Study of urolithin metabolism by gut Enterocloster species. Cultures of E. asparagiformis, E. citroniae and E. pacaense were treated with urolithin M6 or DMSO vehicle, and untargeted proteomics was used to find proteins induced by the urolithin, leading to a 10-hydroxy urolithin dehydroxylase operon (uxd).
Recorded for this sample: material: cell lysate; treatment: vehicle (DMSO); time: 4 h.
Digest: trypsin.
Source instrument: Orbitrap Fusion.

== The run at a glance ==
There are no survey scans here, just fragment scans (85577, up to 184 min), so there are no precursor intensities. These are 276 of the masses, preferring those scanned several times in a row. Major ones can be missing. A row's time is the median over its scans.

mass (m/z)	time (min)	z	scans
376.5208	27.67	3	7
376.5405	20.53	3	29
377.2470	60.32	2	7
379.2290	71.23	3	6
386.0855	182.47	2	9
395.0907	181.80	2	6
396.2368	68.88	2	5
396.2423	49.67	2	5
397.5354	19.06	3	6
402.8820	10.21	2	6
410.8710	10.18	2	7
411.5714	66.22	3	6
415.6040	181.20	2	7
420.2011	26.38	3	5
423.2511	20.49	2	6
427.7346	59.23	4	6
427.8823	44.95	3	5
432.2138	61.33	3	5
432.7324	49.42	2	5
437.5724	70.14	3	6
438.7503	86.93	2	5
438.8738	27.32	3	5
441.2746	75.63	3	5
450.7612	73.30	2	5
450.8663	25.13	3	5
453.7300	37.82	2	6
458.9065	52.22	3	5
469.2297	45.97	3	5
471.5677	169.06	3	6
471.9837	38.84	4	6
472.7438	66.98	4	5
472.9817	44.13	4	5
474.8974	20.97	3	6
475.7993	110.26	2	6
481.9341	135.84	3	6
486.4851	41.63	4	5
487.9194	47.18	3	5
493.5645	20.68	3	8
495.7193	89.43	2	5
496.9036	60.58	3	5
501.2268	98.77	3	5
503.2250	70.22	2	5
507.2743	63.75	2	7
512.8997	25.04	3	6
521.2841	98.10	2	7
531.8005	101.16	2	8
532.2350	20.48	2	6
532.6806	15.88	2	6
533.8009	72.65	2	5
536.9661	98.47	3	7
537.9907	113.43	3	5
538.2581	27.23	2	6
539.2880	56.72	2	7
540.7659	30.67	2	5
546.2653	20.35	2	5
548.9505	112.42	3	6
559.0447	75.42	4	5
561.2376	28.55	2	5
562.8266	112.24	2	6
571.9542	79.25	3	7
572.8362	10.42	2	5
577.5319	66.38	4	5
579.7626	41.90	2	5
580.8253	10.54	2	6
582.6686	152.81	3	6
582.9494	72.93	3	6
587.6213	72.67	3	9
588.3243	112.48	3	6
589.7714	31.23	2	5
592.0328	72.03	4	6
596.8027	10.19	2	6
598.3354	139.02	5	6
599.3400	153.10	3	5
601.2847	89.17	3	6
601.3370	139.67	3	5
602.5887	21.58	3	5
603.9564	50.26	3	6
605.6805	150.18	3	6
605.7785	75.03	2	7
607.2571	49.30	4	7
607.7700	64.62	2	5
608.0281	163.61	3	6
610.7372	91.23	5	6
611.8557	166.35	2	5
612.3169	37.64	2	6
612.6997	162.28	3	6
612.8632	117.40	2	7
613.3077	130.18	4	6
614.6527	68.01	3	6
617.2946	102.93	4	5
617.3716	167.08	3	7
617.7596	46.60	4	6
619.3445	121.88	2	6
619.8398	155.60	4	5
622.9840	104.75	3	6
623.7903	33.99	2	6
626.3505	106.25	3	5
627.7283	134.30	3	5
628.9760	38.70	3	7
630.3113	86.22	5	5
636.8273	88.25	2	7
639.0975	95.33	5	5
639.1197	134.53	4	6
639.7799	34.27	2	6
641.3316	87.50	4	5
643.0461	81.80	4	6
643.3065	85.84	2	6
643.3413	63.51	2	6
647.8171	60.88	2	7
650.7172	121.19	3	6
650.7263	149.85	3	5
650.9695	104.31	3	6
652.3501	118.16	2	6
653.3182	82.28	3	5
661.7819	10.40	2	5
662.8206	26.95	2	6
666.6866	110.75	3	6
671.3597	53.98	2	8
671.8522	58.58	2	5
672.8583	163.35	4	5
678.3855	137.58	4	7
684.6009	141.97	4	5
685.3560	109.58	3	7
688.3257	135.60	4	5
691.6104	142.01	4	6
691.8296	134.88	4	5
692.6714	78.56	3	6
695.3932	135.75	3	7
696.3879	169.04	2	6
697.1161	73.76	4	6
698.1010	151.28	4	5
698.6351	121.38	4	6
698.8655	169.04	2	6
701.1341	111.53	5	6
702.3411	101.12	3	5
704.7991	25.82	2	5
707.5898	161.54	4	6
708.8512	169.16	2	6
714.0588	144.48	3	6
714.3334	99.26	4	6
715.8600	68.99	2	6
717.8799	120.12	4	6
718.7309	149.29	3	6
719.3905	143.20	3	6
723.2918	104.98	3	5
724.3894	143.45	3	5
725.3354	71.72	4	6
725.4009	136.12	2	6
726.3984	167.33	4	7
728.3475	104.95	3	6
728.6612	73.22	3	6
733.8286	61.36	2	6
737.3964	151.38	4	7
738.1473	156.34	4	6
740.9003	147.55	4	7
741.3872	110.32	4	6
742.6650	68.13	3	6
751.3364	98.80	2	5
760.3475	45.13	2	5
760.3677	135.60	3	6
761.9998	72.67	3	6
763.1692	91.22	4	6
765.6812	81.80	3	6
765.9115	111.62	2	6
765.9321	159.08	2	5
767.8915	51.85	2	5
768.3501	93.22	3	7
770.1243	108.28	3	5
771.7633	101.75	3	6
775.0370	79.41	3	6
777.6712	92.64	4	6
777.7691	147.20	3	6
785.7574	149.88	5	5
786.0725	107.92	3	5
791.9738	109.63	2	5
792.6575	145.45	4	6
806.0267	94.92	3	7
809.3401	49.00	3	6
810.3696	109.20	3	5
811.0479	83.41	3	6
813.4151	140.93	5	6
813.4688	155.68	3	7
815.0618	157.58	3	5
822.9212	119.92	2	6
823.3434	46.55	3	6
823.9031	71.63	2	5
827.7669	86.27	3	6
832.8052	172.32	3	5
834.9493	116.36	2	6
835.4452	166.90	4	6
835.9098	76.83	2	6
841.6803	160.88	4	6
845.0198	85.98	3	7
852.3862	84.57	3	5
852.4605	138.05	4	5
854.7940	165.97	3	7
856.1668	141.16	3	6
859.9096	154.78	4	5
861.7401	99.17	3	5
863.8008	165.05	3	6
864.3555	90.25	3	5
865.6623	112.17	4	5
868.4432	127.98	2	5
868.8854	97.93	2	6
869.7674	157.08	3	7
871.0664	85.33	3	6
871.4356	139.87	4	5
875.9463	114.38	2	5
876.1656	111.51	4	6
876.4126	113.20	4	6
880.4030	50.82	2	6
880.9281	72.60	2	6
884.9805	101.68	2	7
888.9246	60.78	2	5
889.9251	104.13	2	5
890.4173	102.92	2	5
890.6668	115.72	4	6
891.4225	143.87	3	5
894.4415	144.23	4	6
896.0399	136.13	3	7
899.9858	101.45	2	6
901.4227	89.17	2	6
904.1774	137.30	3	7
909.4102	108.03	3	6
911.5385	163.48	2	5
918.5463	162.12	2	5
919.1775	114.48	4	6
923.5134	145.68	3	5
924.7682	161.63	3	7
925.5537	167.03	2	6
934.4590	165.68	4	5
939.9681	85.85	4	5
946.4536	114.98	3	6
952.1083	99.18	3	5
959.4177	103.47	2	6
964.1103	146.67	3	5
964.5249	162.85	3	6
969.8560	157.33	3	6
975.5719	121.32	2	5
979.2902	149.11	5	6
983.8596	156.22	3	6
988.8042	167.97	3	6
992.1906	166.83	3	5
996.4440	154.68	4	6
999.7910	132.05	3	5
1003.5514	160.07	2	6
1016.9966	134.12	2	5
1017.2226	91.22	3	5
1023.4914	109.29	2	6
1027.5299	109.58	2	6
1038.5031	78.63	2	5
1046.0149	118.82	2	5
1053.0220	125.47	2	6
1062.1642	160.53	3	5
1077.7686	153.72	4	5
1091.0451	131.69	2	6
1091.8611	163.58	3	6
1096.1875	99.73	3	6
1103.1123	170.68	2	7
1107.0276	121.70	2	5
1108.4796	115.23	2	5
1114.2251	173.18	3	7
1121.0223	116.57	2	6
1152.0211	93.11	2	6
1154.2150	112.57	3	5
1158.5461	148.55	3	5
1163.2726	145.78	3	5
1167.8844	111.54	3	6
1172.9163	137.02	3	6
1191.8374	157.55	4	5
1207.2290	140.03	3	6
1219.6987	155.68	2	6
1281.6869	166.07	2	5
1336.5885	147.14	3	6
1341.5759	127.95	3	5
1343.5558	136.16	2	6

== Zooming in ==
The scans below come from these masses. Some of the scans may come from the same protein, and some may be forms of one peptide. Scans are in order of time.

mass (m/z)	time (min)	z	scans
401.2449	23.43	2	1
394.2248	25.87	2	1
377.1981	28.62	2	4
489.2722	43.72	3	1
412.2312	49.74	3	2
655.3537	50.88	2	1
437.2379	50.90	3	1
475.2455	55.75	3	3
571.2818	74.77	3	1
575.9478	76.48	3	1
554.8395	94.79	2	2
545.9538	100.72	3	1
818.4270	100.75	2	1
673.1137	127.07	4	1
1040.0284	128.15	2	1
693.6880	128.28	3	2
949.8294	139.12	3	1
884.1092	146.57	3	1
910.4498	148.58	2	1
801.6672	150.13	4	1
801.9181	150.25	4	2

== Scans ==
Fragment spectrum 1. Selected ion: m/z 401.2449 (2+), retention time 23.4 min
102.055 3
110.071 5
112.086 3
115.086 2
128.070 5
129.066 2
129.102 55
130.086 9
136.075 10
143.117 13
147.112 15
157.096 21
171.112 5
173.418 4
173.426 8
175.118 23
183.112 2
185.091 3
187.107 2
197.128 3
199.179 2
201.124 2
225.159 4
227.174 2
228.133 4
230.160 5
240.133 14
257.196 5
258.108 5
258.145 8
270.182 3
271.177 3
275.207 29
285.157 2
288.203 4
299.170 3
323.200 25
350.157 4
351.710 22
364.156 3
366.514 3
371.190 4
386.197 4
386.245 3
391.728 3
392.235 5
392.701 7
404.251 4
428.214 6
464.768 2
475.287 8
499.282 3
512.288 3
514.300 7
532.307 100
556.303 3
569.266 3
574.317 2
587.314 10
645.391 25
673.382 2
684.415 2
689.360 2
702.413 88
Peptide: VGIGAEKK - 99%
Protein: ATP-dependent zinc metalloprotease FtsH (ftsH, A0ABV1D3N4, Enterocloster hominis)
Fragment ions: 532.307 -> y5 | 702.413 -> y7 | 129.102 -> a2 | 275.207 -> y2 | 645.391 -> y6 | 323.200 -> y6(2+) | 351.710 -> y7(2+) | 157.096 -> b2 | 147.112 -> y1 | 143.117 -> internal GI-28 | 130.086 -> y1-17 | 258.145 -> y5-17(2+) | 475.287 -> y4 | 514.300 -> y5-18 | 257.196 -> y2-18 | 392.235 -> prec-18(2+) | 171.112 -> internal GI | 258.108 -> internal GAE | 404.251 -> y3 | 228.133 -> internal GIG | 371.190 -> internal IGAE | 270.182 -> b3 | 102.055 -> Imm-E | 299.170 -> internal GIGA | 129.066 -> internal GA

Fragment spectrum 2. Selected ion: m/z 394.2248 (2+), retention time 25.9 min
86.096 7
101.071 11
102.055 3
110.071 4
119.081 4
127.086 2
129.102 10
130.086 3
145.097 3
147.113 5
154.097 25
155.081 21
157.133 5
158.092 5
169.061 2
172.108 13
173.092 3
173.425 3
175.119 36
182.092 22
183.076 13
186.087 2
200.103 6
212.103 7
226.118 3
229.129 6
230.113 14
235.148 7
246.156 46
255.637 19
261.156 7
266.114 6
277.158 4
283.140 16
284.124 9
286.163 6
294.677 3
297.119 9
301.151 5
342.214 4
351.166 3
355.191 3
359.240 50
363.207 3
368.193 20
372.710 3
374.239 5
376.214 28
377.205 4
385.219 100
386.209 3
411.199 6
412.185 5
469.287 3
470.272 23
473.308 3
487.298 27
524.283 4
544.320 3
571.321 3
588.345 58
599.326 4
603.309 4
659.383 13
Peptide: QATQIAR - 99%
Protein: ATP-dependent zinc metalloprotease FtsH (ftsH, A0ABV1D3N4, Enterocloster hominis)
Fragment ions: 385.219 -> prec-18(2+) | 588.345 -> y5 | 359.240 -> y3 | 246.156 -> y2 | 175.119 -> y1 | 487.298 -> y4 | 470.272 -> y4-17 | 182.092 -> b2-18 | 155.081 -> internal AT-18 | 283.140 -> b3-18 | 230.113 -> internal TQ | 183.076 -> b2-17 | 659.383 -> y6 | 172.108 -> a2 | 101.071 -> a1 | 284.124 -> b3-17 | 212.103 -> internal TQ-18 | 86.096 -> Imm-L/I | 229.129 -> y2-17 | 200.103 -> b2 | 286.163 -> y5-17(2+) | 411.199 -> b4-18 | 301.151 -> b3 | 412.185 -> b4-17 | 158.092 -> y1-17 | 524.283 -> b5-18 | 342.214 -> y3-17 | 469.287 -> y4-18 | 145.097 -> internal AT-28 | 294.677 -> y5(2+) | 173.092 -> internal AT | 571.321 -> y5-17

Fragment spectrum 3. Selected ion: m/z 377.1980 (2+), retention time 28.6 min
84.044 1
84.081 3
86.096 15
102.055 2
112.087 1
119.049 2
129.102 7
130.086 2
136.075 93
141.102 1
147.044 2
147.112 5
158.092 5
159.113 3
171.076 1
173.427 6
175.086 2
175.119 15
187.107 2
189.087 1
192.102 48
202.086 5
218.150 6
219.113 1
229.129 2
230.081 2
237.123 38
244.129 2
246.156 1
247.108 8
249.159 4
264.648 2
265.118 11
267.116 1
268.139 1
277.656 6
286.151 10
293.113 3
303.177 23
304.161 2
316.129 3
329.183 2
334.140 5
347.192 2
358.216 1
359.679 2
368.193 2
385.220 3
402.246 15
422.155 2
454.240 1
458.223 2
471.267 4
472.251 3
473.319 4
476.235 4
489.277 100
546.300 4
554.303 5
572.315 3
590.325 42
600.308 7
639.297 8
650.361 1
Peptide: YTSVGAR - 99%
Protein: ATP-dependent zinc metalloprotease FtsH (ftsH, A0ABV1D3N4, Enterocloster hominis)
Fragment ions: 489.277 -> y5 | 136.075 -> Imm-Y | 590.325 -> y6 | 237.123 -> a2 | 303.177 -> y3 | 175.119 -> y1 | 402.246 -> y4 | 265.118 -> b2 | 286.151 -> y3-17 | 247.108 -> b2-18 | 334.140 -> b3-18 | 158.092 -> y1-17 | 471.267 -> y5-18 | 159.113 -> internal SV-28 | 572.315 -> y6-18 | 472.251 -> y5-17 | 385.220 -> y4-17 | 187.107 -> internal SV | 229.129 -> y2-17 | 244.129 -> internal SVG | 368.193 -> prec-18(2+) | 246.156 -> y2 | 112.087 -> Imm-R-17 | 189.087 -> internal TS | 171.076 -> internal TS-18

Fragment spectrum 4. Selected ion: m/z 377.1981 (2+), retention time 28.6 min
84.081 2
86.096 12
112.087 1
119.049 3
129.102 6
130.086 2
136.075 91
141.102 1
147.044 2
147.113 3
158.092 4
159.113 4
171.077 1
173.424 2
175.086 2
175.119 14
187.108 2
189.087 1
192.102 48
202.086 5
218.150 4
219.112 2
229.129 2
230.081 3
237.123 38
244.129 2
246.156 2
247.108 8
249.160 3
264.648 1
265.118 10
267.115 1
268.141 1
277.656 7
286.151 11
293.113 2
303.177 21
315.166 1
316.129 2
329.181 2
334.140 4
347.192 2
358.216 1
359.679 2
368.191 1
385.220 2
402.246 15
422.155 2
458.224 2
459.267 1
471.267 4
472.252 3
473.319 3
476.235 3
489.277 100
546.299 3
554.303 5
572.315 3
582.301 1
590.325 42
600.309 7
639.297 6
Same precursor as scan 3 and at about the same time. The peaks in common include that scan's b2, y1, y2, y3, y4, y5 and y6.
Peptide: YTSVGAR - 99%
Protein: ATP-dependent zinc metalloprotease FtsH (ftsH, A0ABV1D3N4, Enterocloster hominis)
Fragment ions: 489.277 -> y5 | 136.075 -> Imm-Y | 590.325 -> y6 | 237.123 -> a2 | 303.177 -> y3 | 402.246 -> y4 | 175.119 -> y1 | 286.151 -> y3-17 | 265.118 -> b2 | 247.108 -> b2-18 | 334.140 -> b3-18 | 471.267 -> y5-18 | 159.113 -> internal SV-28 | 158.092 -> y1-17 | 572.315 -> y6-18 | 472.252 -> y5-17 | 385.220 -> y4-17 | 187.108 -> internal SV | 244.129 -> internal SVG | 229.129 -> y2-17 | 246.156 -> y2 | 315.166 -> internal SVGA | 368.191 -> prec-18(2+) | 171.077 -> internal TS-18 | 189.087 -> internal TS | 112.087 -> Imm-R-17

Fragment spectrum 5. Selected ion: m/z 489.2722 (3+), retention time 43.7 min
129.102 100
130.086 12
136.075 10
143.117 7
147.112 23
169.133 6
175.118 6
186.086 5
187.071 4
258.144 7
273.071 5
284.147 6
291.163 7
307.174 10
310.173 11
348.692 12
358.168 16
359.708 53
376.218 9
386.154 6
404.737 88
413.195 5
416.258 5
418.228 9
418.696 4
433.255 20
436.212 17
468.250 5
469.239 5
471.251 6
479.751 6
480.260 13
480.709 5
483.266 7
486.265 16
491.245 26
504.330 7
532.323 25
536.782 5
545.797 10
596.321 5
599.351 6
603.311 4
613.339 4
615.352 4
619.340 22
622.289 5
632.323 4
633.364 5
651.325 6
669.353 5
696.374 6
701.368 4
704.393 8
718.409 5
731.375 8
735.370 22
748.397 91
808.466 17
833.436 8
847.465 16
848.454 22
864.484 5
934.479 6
Peptide: RLYVTDVKDTQK - 99%
Protein: ATP-dependent zinc metalloprotease FtsH (ftsH, A0ABV1D3N4, Enterocloster hominis)
Fragment ions: 129.102 -> y1-18 | 748.397 -> b6 | 359.708 -> y6(2+) | 491.245 -> y4 | 532.323 -> b4 | 147.112 -> y1 | 619.340 -> y5 | 433.255 -> b3 | 847.465 -> b7 | 130.086 -> y1-17 | 310.173 -> y5(2+) | 545.797 -> b9(2+) | 136.075 -> Imm-Y | 376.218 -> y3 | 833.436 -> y7 | 731.375 -> b6-17 | 483.266 -> prec-18(3+) | 258.144 -> y2-17 | 504.330 -> a4 | 934.479 -> y8 | 596.321 -> b10(2+) | 718.409 -> y6

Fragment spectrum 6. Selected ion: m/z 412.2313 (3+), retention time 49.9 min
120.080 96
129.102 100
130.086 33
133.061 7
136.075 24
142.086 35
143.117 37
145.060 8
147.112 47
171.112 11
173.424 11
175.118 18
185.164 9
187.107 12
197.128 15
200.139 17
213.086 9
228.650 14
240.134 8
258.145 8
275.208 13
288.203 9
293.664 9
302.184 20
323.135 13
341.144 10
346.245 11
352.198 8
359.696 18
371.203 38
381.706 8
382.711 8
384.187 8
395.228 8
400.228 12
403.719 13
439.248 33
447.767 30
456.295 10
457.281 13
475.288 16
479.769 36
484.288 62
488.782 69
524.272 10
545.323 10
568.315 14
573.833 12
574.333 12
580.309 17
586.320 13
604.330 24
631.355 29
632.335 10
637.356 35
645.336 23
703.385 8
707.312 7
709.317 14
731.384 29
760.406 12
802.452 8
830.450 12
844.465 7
Peptide: VRDLFEEAKK - 99%
Protein: ATP-dependent zinc metalloprotease FtsH (ftsH, A0ABV1D3N4, Enterocloster hominis)
Fragment ions: 129.102 -> y1-18 | 120.080 -> b2-17(2+) | 484.288 -> b4 | 147.112 -> y1 | 371.203 -> b3 | 130.086 -> y1-17 | 631.355 -> b5 | 604.330 -> y5 | 475.288 -> y4 | 568.315 -> y9(2+) | 457.281 -> y4-18 | 275.208 -> y2 | 586.320 -> y5-18 | 760.406 -> b6 | 346.245 -> y3 | 456.295 -> a4 | 293.664 -> y5-18(2+)

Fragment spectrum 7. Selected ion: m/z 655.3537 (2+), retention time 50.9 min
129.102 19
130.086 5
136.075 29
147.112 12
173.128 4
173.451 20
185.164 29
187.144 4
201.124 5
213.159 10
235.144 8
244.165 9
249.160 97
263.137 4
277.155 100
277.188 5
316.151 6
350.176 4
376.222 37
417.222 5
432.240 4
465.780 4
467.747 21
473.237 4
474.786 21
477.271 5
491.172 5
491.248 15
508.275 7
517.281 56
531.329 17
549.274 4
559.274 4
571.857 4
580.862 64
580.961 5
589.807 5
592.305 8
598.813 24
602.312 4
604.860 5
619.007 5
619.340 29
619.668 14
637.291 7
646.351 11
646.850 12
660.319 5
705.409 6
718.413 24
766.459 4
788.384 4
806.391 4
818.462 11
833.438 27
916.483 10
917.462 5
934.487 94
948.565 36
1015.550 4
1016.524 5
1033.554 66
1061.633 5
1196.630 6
Against scan 5, the neutral mass is about 156.10 Da lighter. Shared peaks include scan 5's y1, y4, y5, y6 and y7. Shifted by that mass, divided by the ion's charge: scan 5's b3 to 277.155 (b2 here), b4 to 376.222 (b3 here), b6 to 592.305 (b5 here), b9(2+) to 467.747 (b8(2+) here).
Peptide: LYVTDVKDTQK - 99%
Protein: ATP-dependent zinc metalloprotease FtsH (ftsH, A0ABV1D3N4, Enterocloster hominis)
Fragment ions: 277.155 -> b2 | 249.160 -> a2 | 934.487 -> b8 | 1033.554 -> y9 | 517.281 -> y9(2+) | 376.222 -> b3 | 619.340 -> y5 | 136.075 -> Imm-Y | 833.438 -> y7 | 718.413 -> y6 | 598.813 -> y10(2+) | 467.747 -> b8(2+) | 129.102 -> y1-18 | 491.248 -> y4 | 646.850 -> prec-17(2+) | 147.112 -> y1 | 646.351 -> prec-18(2+) | 916.483 -> b8-18 | 592.305 -> b5 | 235.144 -> internal YV-28 | 508.275 -> y9-18(2+) | 316.151 -> internal VTD | 1196.630 -> y10 | 589.807 -> y10-18(2+) | 477.271 -> b4 | 130.086 -> y1-17 | 917.462 -> b8-17 | 417.222 -> y7(2+) | 201.124 -> internal VT | 1016.524 -> y9-17 | 602.312 -> y5-17 | 1015.550 -> y9-18 | 173.128 -> internal VT-28 | 473.237 -> y4-18 | 263.137 -> internal YV

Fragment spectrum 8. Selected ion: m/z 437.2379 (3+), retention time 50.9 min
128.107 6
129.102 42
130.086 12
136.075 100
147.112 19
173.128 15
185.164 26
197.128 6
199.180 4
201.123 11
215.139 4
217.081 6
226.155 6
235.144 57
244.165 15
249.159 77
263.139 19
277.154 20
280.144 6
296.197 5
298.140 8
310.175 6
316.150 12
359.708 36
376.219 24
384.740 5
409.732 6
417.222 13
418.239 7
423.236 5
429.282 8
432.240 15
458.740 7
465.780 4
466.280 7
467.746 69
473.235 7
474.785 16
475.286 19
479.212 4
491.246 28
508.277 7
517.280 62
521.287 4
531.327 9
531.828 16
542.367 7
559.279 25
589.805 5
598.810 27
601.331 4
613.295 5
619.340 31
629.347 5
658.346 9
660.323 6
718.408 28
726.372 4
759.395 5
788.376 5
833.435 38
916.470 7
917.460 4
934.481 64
Same neutral mass as scan 7, in a different charge state and at about the same time. The peaks in common include scan 7's y1, y4, y5, y6, y7, y7(2+), y9(2+) and y10(2+).
Peptide: LYVTDVKDTQK - 99%
Protein: ATP-dependent zinc metalloprotease FtsH (ftsH, A0ABV1D3N4, Enterocloster hominis)
Fragment ions: 136.075 -> Imm-Y | 249.159 -> a2 | 467.746 -> b8(2+) | 934.481 -> b8 | 517.280 -> y9(2+) | 235.144 -> internal YV-28 | 129.102 -> y1-18 | 833.435 -> y7 | 359.708 -> y6(2+) | 619.340 -> y5 | 491.246 -> y4 | 718.408 -> y6 | 598.810 -> y10(2+) | 376.219 -> b3 | 277.154 -> b2 | 263.139 -> internal YV | 147.112 -> y1 | 173.128 -> internal VT-28 | 417.222 -> y7(2+) | 130.086 -> y1-17 | 316.150 -> internal VTD | 201.123 -> internal VT | 298.140 -> internal VTD-18 | 458.740 -> b8-18(2+) | 916.470 -> b8-18 | 508.277 -> y9-18(2+) | 473.235 -> y4-18 | 217.081 -> internal TD | 310.175 -> y5(2+) | 589.805 -> y10-18(2+) | 479.212 -> internal YVTD | 917.460 -> b8-17 | 601.331 -> y5-18

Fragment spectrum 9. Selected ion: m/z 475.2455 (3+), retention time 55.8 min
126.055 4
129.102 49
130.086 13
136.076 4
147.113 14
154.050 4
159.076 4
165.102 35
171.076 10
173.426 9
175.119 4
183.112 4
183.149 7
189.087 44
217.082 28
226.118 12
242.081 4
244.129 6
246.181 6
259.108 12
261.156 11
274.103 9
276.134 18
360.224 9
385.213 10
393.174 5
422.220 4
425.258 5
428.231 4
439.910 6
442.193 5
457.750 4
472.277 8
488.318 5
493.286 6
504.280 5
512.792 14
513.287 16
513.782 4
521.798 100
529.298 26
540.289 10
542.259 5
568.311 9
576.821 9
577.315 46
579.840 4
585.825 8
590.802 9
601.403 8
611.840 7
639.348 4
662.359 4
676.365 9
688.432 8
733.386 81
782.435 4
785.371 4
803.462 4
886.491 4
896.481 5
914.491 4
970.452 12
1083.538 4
Peptide: DKPLSEDVDLHR - 90%
Protein: a variant or close relative of ATP-dependent zinc metalloprotease FtsH (ftsH, A0ABV1D3N4, Enterocloster hominis)
Fragment ions: 970.452 -> y8 | 226.118 -> b2-18 | 540.289 -> y4 | 590.802 -> y10(2+) | 244.129 -> b2 | 425.258 -> y3 | 639.348 -> y5 | 175.119 -> y1 | 785.371 -> b7 | 1083.538 -> y9

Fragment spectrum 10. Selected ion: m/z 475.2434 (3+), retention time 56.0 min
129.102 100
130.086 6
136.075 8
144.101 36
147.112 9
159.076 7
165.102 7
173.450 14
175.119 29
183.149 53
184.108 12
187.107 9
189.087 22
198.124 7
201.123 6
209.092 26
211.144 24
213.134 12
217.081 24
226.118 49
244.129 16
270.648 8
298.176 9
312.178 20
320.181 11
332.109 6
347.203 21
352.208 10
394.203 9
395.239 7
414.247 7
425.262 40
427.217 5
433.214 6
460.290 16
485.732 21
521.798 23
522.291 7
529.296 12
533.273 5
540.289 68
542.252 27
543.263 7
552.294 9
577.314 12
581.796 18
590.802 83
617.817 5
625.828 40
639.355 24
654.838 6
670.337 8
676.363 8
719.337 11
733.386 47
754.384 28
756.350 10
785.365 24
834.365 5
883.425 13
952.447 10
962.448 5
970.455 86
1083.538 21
The same precursor as scan 9 and at about the same time. The peaks in common include that scan's b7, y1, y3, y4, y5, y8, y9 and y10(2+).
Peptide: DKPLSEDVDLHR - 99%
Protein: a variant or close relative of ATP-dependent zinc metalloprotease FtsH (ftsH, A0ABV1D3N4, Enterocloster hominis)
Fragment ions: 970.455 -> y8 | 590.802 -> y10(2+) | 540.289 -> y4 | 183.149 -> internal PL-28 | 226.118 -> b2-18 | 425.262 -> y3 | 175.119 -> y1 | 754.384 -> y6 | 785.365 -> b7 | 639.355 -> y5 | 211.144 -> internal PL | 217.081 -> internal SE | 189.087 -> internal SE-28 | 1083.538 -> y9 | 485.732 -> y8(2+) | 312.178 -> y2 | 581.796 -> y10-18(2+) | 244.129 -> b2 | 883.425 -> y7 | 213.134 -> y3(2+) | 320.181 -> y5(2+) | 952.447 -> y8-18 | 394.203 -> y10(3+) | 298.176 -> internal PLS | 270.648 -> y4(2+) | 670.337 -> b6 | 332.109 -> internal SED | 433.214 -> y7-18(2+) | 201.123 -> internal LS | 427.217 -> internal PLSE | 533.273 -> y9-18(2+)

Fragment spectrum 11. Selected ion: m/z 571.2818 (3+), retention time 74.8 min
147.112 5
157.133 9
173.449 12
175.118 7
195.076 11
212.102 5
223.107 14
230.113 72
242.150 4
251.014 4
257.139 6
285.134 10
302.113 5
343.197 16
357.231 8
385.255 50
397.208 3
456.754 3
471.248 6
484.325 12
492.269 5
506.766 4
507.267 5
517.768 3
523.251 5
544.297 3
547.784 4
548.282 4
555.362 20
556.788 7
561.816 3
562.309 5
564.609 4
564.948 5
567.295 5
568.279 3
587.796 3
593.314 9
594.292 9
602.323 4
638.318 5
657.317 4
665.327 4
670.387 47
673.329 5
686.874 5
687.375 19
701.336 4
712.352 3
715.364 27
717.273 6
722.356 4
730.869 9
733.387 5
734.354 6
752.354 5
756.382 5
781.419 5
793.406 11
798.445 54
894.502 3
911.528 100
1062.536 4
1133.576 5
Peptide: SYGNGVADTIDSEVKR at M+1 - 50%
Protein: a variant or close relative of ATP-dependent zinc metalloprotease FtsH (ftsH, A0ABV1D3N4, Enterocloster hominis), if the peptide is right
Fragment ions: 385.255 -> y3-17 | 715.364 -> y6-18 | 223.107 -> a2 | 730.869 -> y14(2+) | 175.118 -> y1 | 1133.576 -> y10 | 733.387 -> y6 | 564.948 -> prec-18(3+) | 567.295 -> y10(2+) | 722.356 -> y14-17(2+) | 1062.536 -> y9

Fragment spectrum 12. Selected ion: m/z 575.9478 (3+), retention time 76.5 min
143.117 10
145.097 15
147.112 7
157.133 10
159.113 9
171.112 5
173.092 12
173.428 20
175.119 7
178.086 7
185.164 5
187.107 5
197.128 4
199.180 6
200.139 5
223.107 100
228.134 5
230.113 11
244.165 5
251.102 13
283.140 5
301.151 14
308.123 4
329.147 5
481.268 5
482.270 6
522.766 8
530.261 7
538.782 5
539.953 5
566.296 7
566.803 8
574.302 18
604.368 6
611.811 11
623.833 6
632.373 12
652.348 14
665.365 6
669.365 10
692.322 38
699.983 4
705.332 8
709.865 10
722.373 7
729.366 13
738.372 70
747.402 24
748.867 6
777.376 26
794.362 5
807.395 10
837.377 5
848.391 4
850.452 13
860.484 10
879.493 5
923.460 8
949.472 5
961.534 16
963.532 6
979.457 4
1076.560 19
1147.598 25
Peptide: SYGN(deam)GVADTIDTEVKR - 90%
Protein: ATP-dependent zinc metalloprotease FtsH (ftsH, A0ABV1D3N4, Enterocloster hominis)
Fragment ions: 223.107 -> a2 | 738.372 -> y14(2+) | 1147.598 -> y10 | 747.402 -> y6 | 1076.560 -> y9 | 574.302 -> y10(2+) | 961.534 -> y8 | 652.348 -> y12(2+) | 251.102 -> b2 | 729.366 -> y14-18(2+) | 632.373 -> y5 | 143.117 -> internal VA-28 | 860.484 -> y7 | 709.865 -> y13(2+) | 175.119 -> y1 | 623.833 -> y11(2+) | 171.112 -> internal VA | 538.782 -> y9(2+) | 481.268 -> y8(2+) | 329.147 -> internal GN(deam)GV | 228.134 -> internal GVA | 308.123 -> b3

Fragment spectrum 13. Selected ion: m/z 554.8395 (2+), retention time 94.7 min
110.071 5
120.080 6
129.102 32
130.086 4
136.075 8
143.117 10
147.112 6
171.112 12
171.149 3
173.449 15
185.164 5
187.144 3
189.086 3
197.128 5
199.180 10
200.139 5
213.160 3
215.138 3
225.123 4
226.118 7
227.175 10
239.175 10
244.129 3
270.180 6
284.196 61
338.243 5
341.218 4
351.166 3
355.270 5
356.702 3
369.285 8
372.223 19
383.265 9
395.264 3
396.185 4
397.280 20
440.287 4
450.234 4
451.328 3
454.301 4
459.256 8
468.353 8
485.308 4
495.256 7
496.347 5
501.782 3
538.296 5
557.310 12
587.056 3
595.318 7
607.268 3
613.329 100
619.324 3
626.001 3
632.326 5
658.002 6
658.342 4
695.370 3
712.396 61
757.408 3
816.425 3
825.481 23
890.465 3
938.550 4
Peptide: GLLLVGPPGTGK - 99%
Protein: ATP-dependent zinc metalloprotease FtsH (ftsH, A0ABV1D3N4, Enterocloster hominis)
Fragment ions: 613.329 -> y7 | 712.396 -> y8 | 284.196 -> b3 | 129.102 -> y1-18 | 825.481 -> y9 | 397.280 -> b4 | 171.112 -> b2 | 227.175 -> internal LL | 199.180 -> internal LL-28 | 143.117 -> a2 | 383.265 -> internal LLVG | 459.256 -> y5 | 369.285 -> a4 | 468.353 -> a5 | 595.318 -> y7-18 | 147.112 -> y1 | 270.180 -> internal LVG | 185.164 -> internal LV-28 | 538.296 -> y6-18 | 496.347 -> b5 | 130.086 -> y1-17 | 213.160 -> internal LV | 356.702 -> y8(2+) | 695.370 -> y8-17

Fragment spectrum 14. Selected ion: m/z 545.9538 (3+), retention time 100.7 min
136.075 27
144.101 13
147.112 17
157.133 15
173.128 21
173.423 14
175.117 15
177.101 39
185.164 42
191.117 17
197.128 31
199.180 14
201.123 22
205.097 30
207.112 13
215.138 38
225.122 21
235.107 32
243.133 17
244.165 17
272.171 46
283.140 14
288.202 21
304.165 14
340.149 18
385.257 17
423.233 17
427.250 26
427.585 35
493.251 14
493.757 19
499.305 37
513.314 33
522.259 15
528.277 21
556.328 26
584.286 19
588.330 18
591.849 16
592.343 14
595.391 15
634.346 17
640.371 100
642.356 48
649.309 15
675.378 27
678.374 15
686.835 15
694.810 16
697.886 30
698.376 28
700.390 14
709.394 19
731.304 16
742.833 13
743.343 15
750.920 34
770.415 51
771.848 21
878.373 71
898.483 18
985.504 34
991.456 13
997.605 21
Peptide: GFVYALSQQEQLPR - 99%
Protein: Selenium metabolism protein YedF (yedF, C0D2A1, [Clostridium] asparagiforme)
Fragment ions: 770.415 -> y6 | 642.356 -> y5 | 272.171 -> y2 | 177.101 -> a2 | 985.504 -> y8 | 513.314 -> y4 | 205.097 -> b2 | 136.075 -> Imm-Y | 898.483 -> y7 | 385.257 -> y3 | 175.117 -> y1 | 304.165 -> b3 | 493.251 -> y8(2+)

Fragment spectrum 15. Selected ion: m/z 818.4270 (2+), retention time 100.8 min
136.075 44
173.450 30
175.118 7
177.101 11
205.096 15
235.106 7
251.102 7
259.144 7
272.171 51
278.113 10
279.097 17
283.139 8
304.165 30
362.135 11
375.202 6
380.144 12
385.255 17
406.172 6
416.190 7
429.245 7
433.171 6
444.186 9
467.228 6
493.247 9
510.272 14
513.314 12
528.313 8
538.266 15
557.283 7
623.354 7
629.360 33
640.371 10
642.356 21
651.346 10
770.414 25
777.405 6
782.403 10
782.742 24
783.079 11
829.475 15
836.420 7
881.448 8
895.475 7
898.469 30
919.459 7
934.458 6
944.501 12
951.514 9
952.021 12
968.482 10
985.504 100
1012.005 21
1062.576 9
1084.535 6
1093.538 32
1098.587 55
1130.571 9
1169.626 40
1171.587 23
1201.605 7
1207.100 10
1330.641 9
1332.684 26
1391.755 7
Same neutral mass as scan 14, in a different charge state and at about the same time. Recurring here: scan 14's y1, y2, y3, y4, y5, y6, y7 and y8.
Peptide: GFVYALSQQEQLPR - 99%
Protein: Selenium metabolism protein YedF (yedF, C0D2A1, [Clostridium] asparagiforme)
Fragment ions: 985.504 -> y8 | 1098.587 -> y9 | 272.171 -> y2 | 136.075 -> Imm-Y | 1169.626 -> y10 | 304.165 -> b3 | 898.469 -> y7 | 1332.684 -> y11 | 770.414 -> y6 | 642.356 -> y5 | 385.255 -> y3 | 538.266 -> b5 | 205.096 -> b2 | 510.272 -> a5 | 513.314 -> y4 | 177.101 -> a2 | 968.482 -> y8-17 | 651.346 -> b6 | 881.448 -> y7-17 | 175.118 -> y1 | 235.106 -> internal YA | 623.354 -> a6 | 467.228 -> b4

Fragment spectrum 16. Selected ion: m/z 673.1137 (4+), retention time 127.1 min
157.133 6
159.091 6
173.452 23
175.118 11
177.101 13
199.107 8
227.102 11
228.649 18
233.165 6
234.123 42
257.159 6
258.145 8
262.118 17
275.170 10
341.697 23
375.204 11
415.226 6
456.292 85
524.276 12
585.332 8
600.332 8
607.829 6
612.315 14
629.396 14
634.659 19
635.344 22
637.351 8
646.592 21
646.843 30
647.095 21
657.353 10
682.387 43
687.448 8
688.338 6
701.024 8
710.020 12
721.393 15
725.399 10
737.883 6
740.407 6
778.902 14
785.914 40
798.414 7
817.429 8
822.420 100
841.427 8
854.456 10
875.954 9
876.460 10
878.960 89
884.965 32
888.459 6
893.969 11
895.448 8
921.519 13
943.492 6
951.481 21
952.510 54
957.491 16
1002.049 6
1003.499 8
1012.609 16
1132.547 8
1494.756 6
Peptide: GFTFINKLPTPAEIREQFPLDQK - 60%
Protein: Phospho-2-dehydro-3-deoxyheptonate aldolase (ABID13_000605, A0A3E2VIU2, Enterocloster citroniae), if the peptide is right
Fragment ions: 785.914 -> y13(2+) | 884.965 -> y15(2+) | 635.344 -> b12-18(2+) | 177.101 -> a2 | 921.519 -> b8 | 524.276 -> y13(3+) | 876.460 -> y15-17(2+) | 275.170 -> y2 | 875.954 -> y15-18(2+) | 600.332 -> y5 | 637.351 -> y10(2+) | 258.145 -> y2-17 | 257.159 -> y2-18

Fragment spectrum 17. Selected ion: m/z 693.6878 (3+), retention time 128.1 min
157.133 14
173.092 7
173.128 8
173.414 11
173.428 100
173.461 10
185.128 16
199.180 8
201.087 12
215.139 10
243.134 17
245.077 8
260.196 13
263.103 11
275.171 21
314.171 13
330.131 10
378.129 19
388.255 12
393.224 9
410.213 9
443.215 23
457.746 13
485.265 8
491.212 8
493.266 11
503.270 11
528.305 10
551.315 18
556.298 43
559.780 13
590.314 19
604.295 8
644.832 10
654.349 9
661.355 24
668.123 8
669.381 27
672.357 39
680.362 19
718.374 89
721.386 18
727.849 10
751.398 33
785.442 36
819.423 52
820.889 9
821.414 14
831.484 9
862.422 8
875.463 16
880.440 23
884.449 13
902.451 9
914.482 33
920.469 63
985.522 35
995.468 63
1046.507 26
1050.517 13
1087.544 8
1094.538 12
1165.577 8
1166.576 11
Peptide: IAEELIFDDITTGASQDIK - 99%
Protein: ATP-dependent zinc metalloprotease FtsH (ftsH, A0ABV1D3N4, Enterocloster hominis)
Fragment ions: 718.374 -> y7 | 920.469 -> y9 | 819.423 -> y8 | 556.298 -> b5 | 669.381 -> b6 | 1046.507 -> b9 | 661.355 -> y6 | 443.215 -> b4 | 590.314 -> y5 | 378.129 -> internal FDD | 185.128 -> b2 | 157.133 -> a2 | 314.171 -> b3 | 260.196 -> y2 | 528.305 -> a5 | 330.131 -> internal AEE | 410.213 -> y8(2+) | 902.451 -> y9-18 | 491.212 -> internal IFDD

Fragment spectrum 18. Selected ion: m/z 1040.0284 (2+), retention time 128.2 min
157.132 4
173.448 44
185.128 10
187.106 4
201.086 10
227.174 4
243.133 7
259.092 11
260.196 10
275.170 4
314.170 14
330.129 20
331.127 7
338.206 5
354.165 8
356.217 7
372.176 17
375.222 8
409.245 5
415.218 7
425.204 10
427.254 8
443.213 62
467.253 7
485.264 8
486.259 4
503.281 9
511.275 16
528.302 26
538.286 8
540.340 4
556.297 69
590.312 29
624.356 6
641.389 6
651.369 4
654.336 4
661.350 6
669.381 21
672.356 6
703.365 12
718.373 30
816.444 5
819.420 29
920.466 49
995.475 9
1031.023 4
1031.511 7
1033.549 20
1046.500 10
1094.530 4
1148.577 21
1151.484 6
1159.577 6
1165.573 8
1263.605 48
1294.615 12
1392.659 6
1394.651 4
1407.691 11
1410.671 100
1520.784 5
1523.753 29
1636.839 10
The same neutral mass as scan 17, at another charge and at about the same time. The peaks in common include scan 17's b6, b9, y2, y5, y6, y7, y8 and y9.
Peptide: IAEELIFDDITTGASQDIK - 99%
Protein: ATP-dependent zinc metalloprotease FtsH (ftsH, A0ABV1D3N4, Enterocloster hominis)
Fragment ions: 1410.671 -> y13 | 556.297 -> b5 | 443.213 -> b4 | 920.466 -> y9 | 1263.605 -> y12 | 718.373 -> y7 | 1523.753 -> y14 | 590.312 -> y5 | 819.420 -> y8 | 528.302 -> a5 | 1148.577 -> y11 | 669.381 -> b6 | 1033.549 -> y10 | 330.129 -> internal AEE | 372.176 -> internal EEL | 314.170 -> b3 | 259.092 -> internal EE | 201.086 -> internal AE | 425.204 -> b4-18 | 185.128 -> b2 | 1636.839 -> y15 | 260.196 -> y2 | 1046.500 -> b9 | 503.281 -> y4 | 538.286 -> b5-18 | 375.222 -> y3 | 354.165 -> internal EEL-18 | 356.217 -> internal ELI | 415.218 -> a4 | 1031.511 -> prec-17(2+) | 243.133 -> internal EL | 331.127 -> internal SQD | 641.389 -> a6 | 661.350 -> y6 | 1159.577 -> b10 | 1392.659 -> y13-18 | 338.206 -> internal ELI-18 | 816.444 -> b7 | 1031.023 -> prec-18(2+) | 651.369 -> b6-18 | 157.132 -> a2 | 486.259 -> y4-17 | 227.174 -> internal LI

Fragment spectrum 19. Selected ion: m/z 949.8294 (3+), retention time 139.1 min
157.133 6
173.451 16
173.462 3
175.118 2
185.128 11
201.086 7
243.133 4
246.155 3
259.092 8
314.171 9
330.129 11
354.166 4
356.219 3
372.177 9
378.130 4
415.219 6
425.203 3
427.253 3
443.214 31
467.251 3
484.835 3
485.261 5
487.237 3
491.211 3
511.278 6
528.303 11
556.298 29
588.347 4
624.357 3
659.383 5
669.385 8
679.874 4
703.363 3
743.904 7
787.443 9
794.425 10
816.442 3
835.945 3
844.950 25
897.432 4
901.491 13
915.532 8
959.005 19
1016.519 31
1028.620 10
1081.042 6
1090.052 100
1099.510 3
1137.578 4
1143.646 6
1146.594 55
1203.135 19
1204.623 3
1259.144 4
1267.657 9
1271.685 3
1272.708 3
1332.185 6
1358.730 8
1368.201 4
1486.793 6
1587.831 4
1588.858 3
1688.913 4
Against scan 18, the neutral mass is about 768.42 Da heavier. Shared peaks include that scan's b2, b3, b4, b5, b6 and b7. Moved by the same mass: scan 18's y2 to 1028.620 (y9 here), y3 to 1143.646 (y10 here), y5 to 1358.730 (y12 here), y7 to 1486.793 (y14 here), y8 to 1587.831 (y15 here).
Peptide: IAEELIFDDITTGASQDIKQATQIAR - 99%
Protein: ATP-dependent zinc metalloprotease FtsH (ftsH, A0ABV1D3N4, Enterocloster hominis)
Fragment ions: 1090.052 -> y20(2+) | 1146.594 -> y21(2+) | 443.214 -> b4 | 1016.519 -> y19(2+) | 556.298 -> b5 | 844.950 -> y16(2+) | 959.005 -> y18(2+) | 1203.135 -> y22(2+) | 901.491 -> y17(2+) | 528.303 -> a5 | 330.129 -> internal AEE | 185.128 -> b2 | 794.425 -> y15(2+) | 1028.620 -> y9 | 1267.657 -> y23(2+) | 372.177 -> internal EEL | 787.443 -> y7 | 314.171 -> b3 | 259.092 -> internal EE | 1358.730 -> y12 | 915.532 -> y8 | 669.385 -> b6 | 201.086 -> internal AE | 743.904 -> y14(2+) | 1081.042 -> y20-18(2+) | 1332.185 -> y24(2+) | 1143.646 -> y10 | 157.133 -> a2 | 1486.793 -> y14 | 415.219 -> a4 | 659.383 -> y6 | 485.261 -> internal EELI | 679.874 -> y12(2+) | 354.166 -> internal EEL-18 | 378.130 -> internal FDD | 588.347 -> y5 | 1259.144 -> y23-17(2+) | 1587.831 -> y15 | 1137.578 -> y21-18(2+) | 243.133 -> internal EL | 246.155 -> y2 | 425.203 -> b4-18 | 356.219 -> internal ELI | 491.211 -> internal IFDD | 835.945 -> y16-18(2+) | 816.442 -> b7 | 175.118 -> y1

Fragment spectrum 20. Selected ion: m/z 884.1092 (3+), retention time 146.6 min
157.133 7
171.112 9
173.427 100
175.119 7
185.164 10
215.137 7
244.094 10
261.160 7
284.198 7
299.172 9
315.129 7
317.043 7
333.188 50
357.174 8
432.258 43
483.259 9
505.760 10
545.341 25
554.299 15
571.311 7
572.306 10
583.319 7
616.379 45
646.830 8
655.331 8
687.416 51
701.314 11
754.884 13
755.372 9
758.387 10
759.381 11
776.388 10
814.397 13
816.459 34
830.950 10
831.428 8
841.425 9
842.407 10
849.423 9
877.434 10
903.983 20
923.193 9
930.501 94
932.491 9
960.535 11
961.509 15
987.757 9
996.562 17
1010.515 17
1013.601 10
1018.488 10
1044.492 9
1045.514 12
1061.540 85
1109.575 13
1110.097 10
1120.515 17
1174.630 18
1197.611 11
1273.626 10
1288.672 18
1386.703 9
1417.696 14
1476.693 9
Peptide: VAQTTAGFTGADLENLMNEAAIVSAR - 99%
Protein: ATP-dependent zinc metalloprotease FtsH (ftsH, A0ABV1D3N4, Enterocloster hominis)
Fragment ions: 930.501 -> y9 | 1061.540 -> y10 | 687.416 -> y7 | 333.188 -> y3 | 616.379 -> y6 | 432.258 -> y4 | 816.459 -> y8 | 545.341 -> y5 | 1174.630 -> y11 | 1288.672 -> y12 | 1120.515 -> b12 | 554.299 -> b6-18 | 1417.696 -> y13 | 814.397 -> y15-18(2+) | 244.094 -> internal EN | 572.306 -> b6 | 877.434 -> b9 | 758.387 -> b8-18 | 776.388 -> b8 | 299.172 -> b3 | 483.259 -> b5-18 | 1476.693 -> b15 | 171.112 -> b2 | 357.174 -> internal LEN | 315.129 -> internal NEA | 175.119 -> y1 | 284.198 -> internal AIV

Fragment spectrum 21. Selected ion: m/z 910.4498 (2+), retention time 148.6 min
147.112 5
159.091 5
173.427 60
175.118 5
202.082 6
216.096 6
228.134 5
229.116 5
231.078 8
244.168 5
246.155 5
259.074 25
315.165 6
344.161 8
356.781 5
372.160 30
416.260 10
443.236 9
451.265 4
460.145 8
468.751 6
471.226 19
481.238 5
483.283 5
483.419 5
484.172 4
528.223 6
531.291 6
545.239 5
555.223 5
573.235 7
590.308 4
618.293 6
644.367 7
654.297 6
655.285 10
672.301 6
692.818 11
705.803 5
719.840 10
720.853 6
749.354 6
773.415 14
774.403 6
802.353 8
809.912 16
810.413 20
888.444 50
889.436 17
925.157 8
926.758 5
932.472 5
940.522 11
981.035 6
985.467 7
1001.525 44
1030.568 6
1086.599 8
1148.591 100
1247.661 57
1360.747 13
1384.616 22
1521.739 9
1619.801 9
Peptide: NSPC[+58.0055]IVFIDEIDAVAR - 90%
Protein: ATP-dependent zinc metalloprotease FtsH (ftsH, A0ABV1D3N4, Enterocloster hominis)
Fragment ions: 1148.591 -> y10 | 1247.661 -> y11 | 888.444 -> y8 | 1001.525 -> y9 | 372.160 -> internal PC[+58.0055]I | 259.074 -> internal PC[+58.0055] | 810.413 -> y14(2+) iso1 | 471.226 -> internal PC[+58.0055]IV | 809.912 -> y14(2+) | 773.415 -> y7 | 1360.747 -> y12 | 655.285 -> b6-17 | 416.260 -> y4 | 1521.739 -> y13 | 460.145 -> b4 | 802.353 -> b7-17 | 231.078 -> internal PC[+58.0055]-28 | 573.235 -> b5 | 644.367 -> y6 | 202.082 -> b2 | 531.291 -> y5 | 672.301 -> b6 | 618.293 -> internal PC[+58.0055]IVF | 654.297 -> b6-18 | 545.239 -> a5 | 175.118 -> y1 | 246.155 -> y2 | 229.116 -> internal ID | 555.223 -> b5-18

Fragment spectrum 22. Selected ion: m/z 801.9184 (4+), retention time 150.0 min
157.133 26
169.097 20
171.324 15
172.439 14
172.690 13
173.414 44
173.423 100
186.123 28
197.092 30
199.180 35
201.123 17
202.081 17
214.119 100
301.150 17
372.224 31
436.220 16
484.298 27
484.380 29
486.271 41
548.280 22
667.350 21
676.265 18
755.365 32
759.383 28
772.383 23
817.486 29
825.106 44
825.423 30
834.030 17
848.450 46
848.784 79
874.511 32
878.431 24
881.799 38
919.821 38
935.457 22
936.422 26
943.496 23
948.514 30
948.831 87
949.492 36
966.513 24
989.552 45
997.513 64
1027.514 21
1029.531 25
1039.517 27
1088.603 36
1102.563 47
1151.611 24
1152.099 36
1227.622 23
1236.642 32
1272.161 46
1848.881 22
Peptide: VNFSNVAGLVEEKEELEEVVDFLKNPQK at M+1 - 90%
Protein: ATP-dependent zinc metalloprotease FtsH (ftsH, A0ABV1D3N4, Enterocloster hominis)
Fragment ions: 214.119 -> b2 | 848.784 -> y22(3+) iso1 | 997.513 -> y26(3+) | 848.450 -> y22(3+) | 1272.161 -> y22(2+) | 989.552 -> y8 | 486.271 -> y4 | 1088.603 -> y9 | 1236.642 -> y21(2+) | 874.511 -> y7 | 372.224 -> y3 | 197.092 -> b2-17 | 186.123 -> a2 | 1151.611 -> y19(2+) | 1227.622 -> y21-18(2+) | 935.457 -> b17-18(2+) | 301.150 -> internal SNV

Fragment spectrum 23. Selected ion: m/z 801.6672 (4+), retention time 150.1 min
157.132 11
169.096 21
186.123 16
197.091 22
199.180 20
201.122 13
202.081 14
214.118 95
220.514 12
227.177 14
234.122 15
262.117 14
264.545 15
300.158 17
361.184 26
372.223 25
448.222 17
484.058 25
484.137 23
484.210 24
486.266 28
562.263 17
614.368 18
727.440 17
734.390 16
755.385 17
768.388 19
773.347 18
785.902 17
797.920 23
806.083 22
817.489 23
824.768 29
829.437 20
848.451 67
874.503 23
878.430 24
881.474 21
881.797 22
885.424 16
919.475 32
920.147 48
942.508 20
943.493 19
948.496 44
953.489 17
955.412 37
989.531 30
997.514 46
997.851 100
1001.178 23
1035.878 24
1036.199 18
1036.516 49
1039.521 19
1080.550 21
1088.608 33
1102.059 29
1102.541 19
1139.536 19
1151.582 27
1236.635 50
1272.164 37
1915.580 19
Peptide: VNFSNVAGLVEEKEELEEVVDFLKNPQK - 99%
Protein: ATP-dependent zinc metalloprotease FtsH (ftsH, A0ABV1D3N4, Enterocloster hominis)
Fragment ions: 997.851 -> y26(3+) iso1 | 214.118 -> b2 | 848.451 -> y22(3+) | 1236.635 -> y21(2+) | 997.514 -> y26(3+) | 948.496 -> y25(3+) | 1272.164 -> y22(2+) | 1088.608 -> y9 | 919.475 -> y24(3+) | 989.531 -> y8 | 824.768 -> y21(3+) | 1102.059 -> y18(2+) | 486.266 -> y4 | 1151.582 -> y19(2+) | 361.184 -> b3 | 372.223 -> y3 | 874.503 -> y7 | 197.091 -> b2-17 | 881.474 -> y23(3+) | 614.368 -> y5 | 448.222 -> b4 | 562.263 -> b5 | 727.440 -> y6 | 186.123 -> a2 | 234.122 -> internal NF-28 | 262.117 -> internal NF | 202.081 -> internal SN

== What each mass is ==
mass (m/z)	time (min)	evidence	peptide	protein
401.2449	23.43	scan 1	VGIGAEKK	ftsH
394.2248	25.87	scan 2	QATQIAR	ftsH
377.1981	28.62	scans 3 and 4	YTSVGAR	ftsH
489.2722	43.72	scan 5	RLYVTDVKDTQK	ftsH
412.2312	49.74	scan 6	VRDLFEEAKK	ftsH
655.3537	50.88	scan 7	LYVTDVKDTQK	ftsH
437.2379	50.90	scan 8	LYVTDVKDTQK	ftsH
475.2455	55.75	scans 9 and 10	DKPLSEDVDLHR	a variant or close relative of ftsH
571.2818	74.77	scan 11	SYGNGVADTIDSEVKR at M+1 (uncertain)	a variant or close relative of ftsH, if the peptide is right
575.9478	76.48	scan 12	SYGN(deam)GVADTIDTEVKR	ftsH
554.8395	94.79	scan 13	GLLLVGPPGTGK	ftsH
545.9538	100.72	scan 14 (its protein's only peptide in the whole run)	GFVYALSQQEQLPR	yedF (rests on one peptide)
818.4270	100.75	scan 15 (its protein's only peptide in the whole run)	GFVYALSQQEQLPR	yedF (rests on one peptide)
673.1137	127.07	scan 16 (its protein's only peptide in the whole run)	GFTFINKLPTPAEIREQFPLDQK (uncertain)	Phospho-2-dehydro-3-deoxyheptonate aldolase (A0A3E2VIU2), if the peptide is right (rests on one peptide)
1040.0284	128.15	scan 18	IAEELIFDDITTGASQDIK	ftsH
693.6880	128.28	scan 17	IAEELIFDDITTGASQDIK	ftsH
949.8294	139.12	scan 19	IAEELIFDDITTGASQDIKQATQIAR	ftsH
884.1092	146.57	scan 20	VAQTTAGFTGADLENLMNEAAIVSAR	ftsH
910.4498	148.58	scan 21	NSPC[+58.0055]IVFIDEIDAVAR	ftsH
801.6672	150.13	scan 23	VNFSNVAGLVEEKEELEEVVDFLKNPQK	ftsH
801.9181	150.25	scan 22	VNFSNVAGLVEEKEELEEVVDFLKNPQK at M+1	ftsH

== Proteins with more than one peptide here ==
- Scans 1, 2, 3, 4, 5, 6, 7, 8, 9, 10, 12, 13, 17, 18, 19, 20, 21, 22 and 23: 14 peptides of ATP-dependent zinc metalloprotease FtsH (ftsH, A0ABV1D3N4, Enterocloster hominis) or of its close relatives. Scan 11 may belong here too.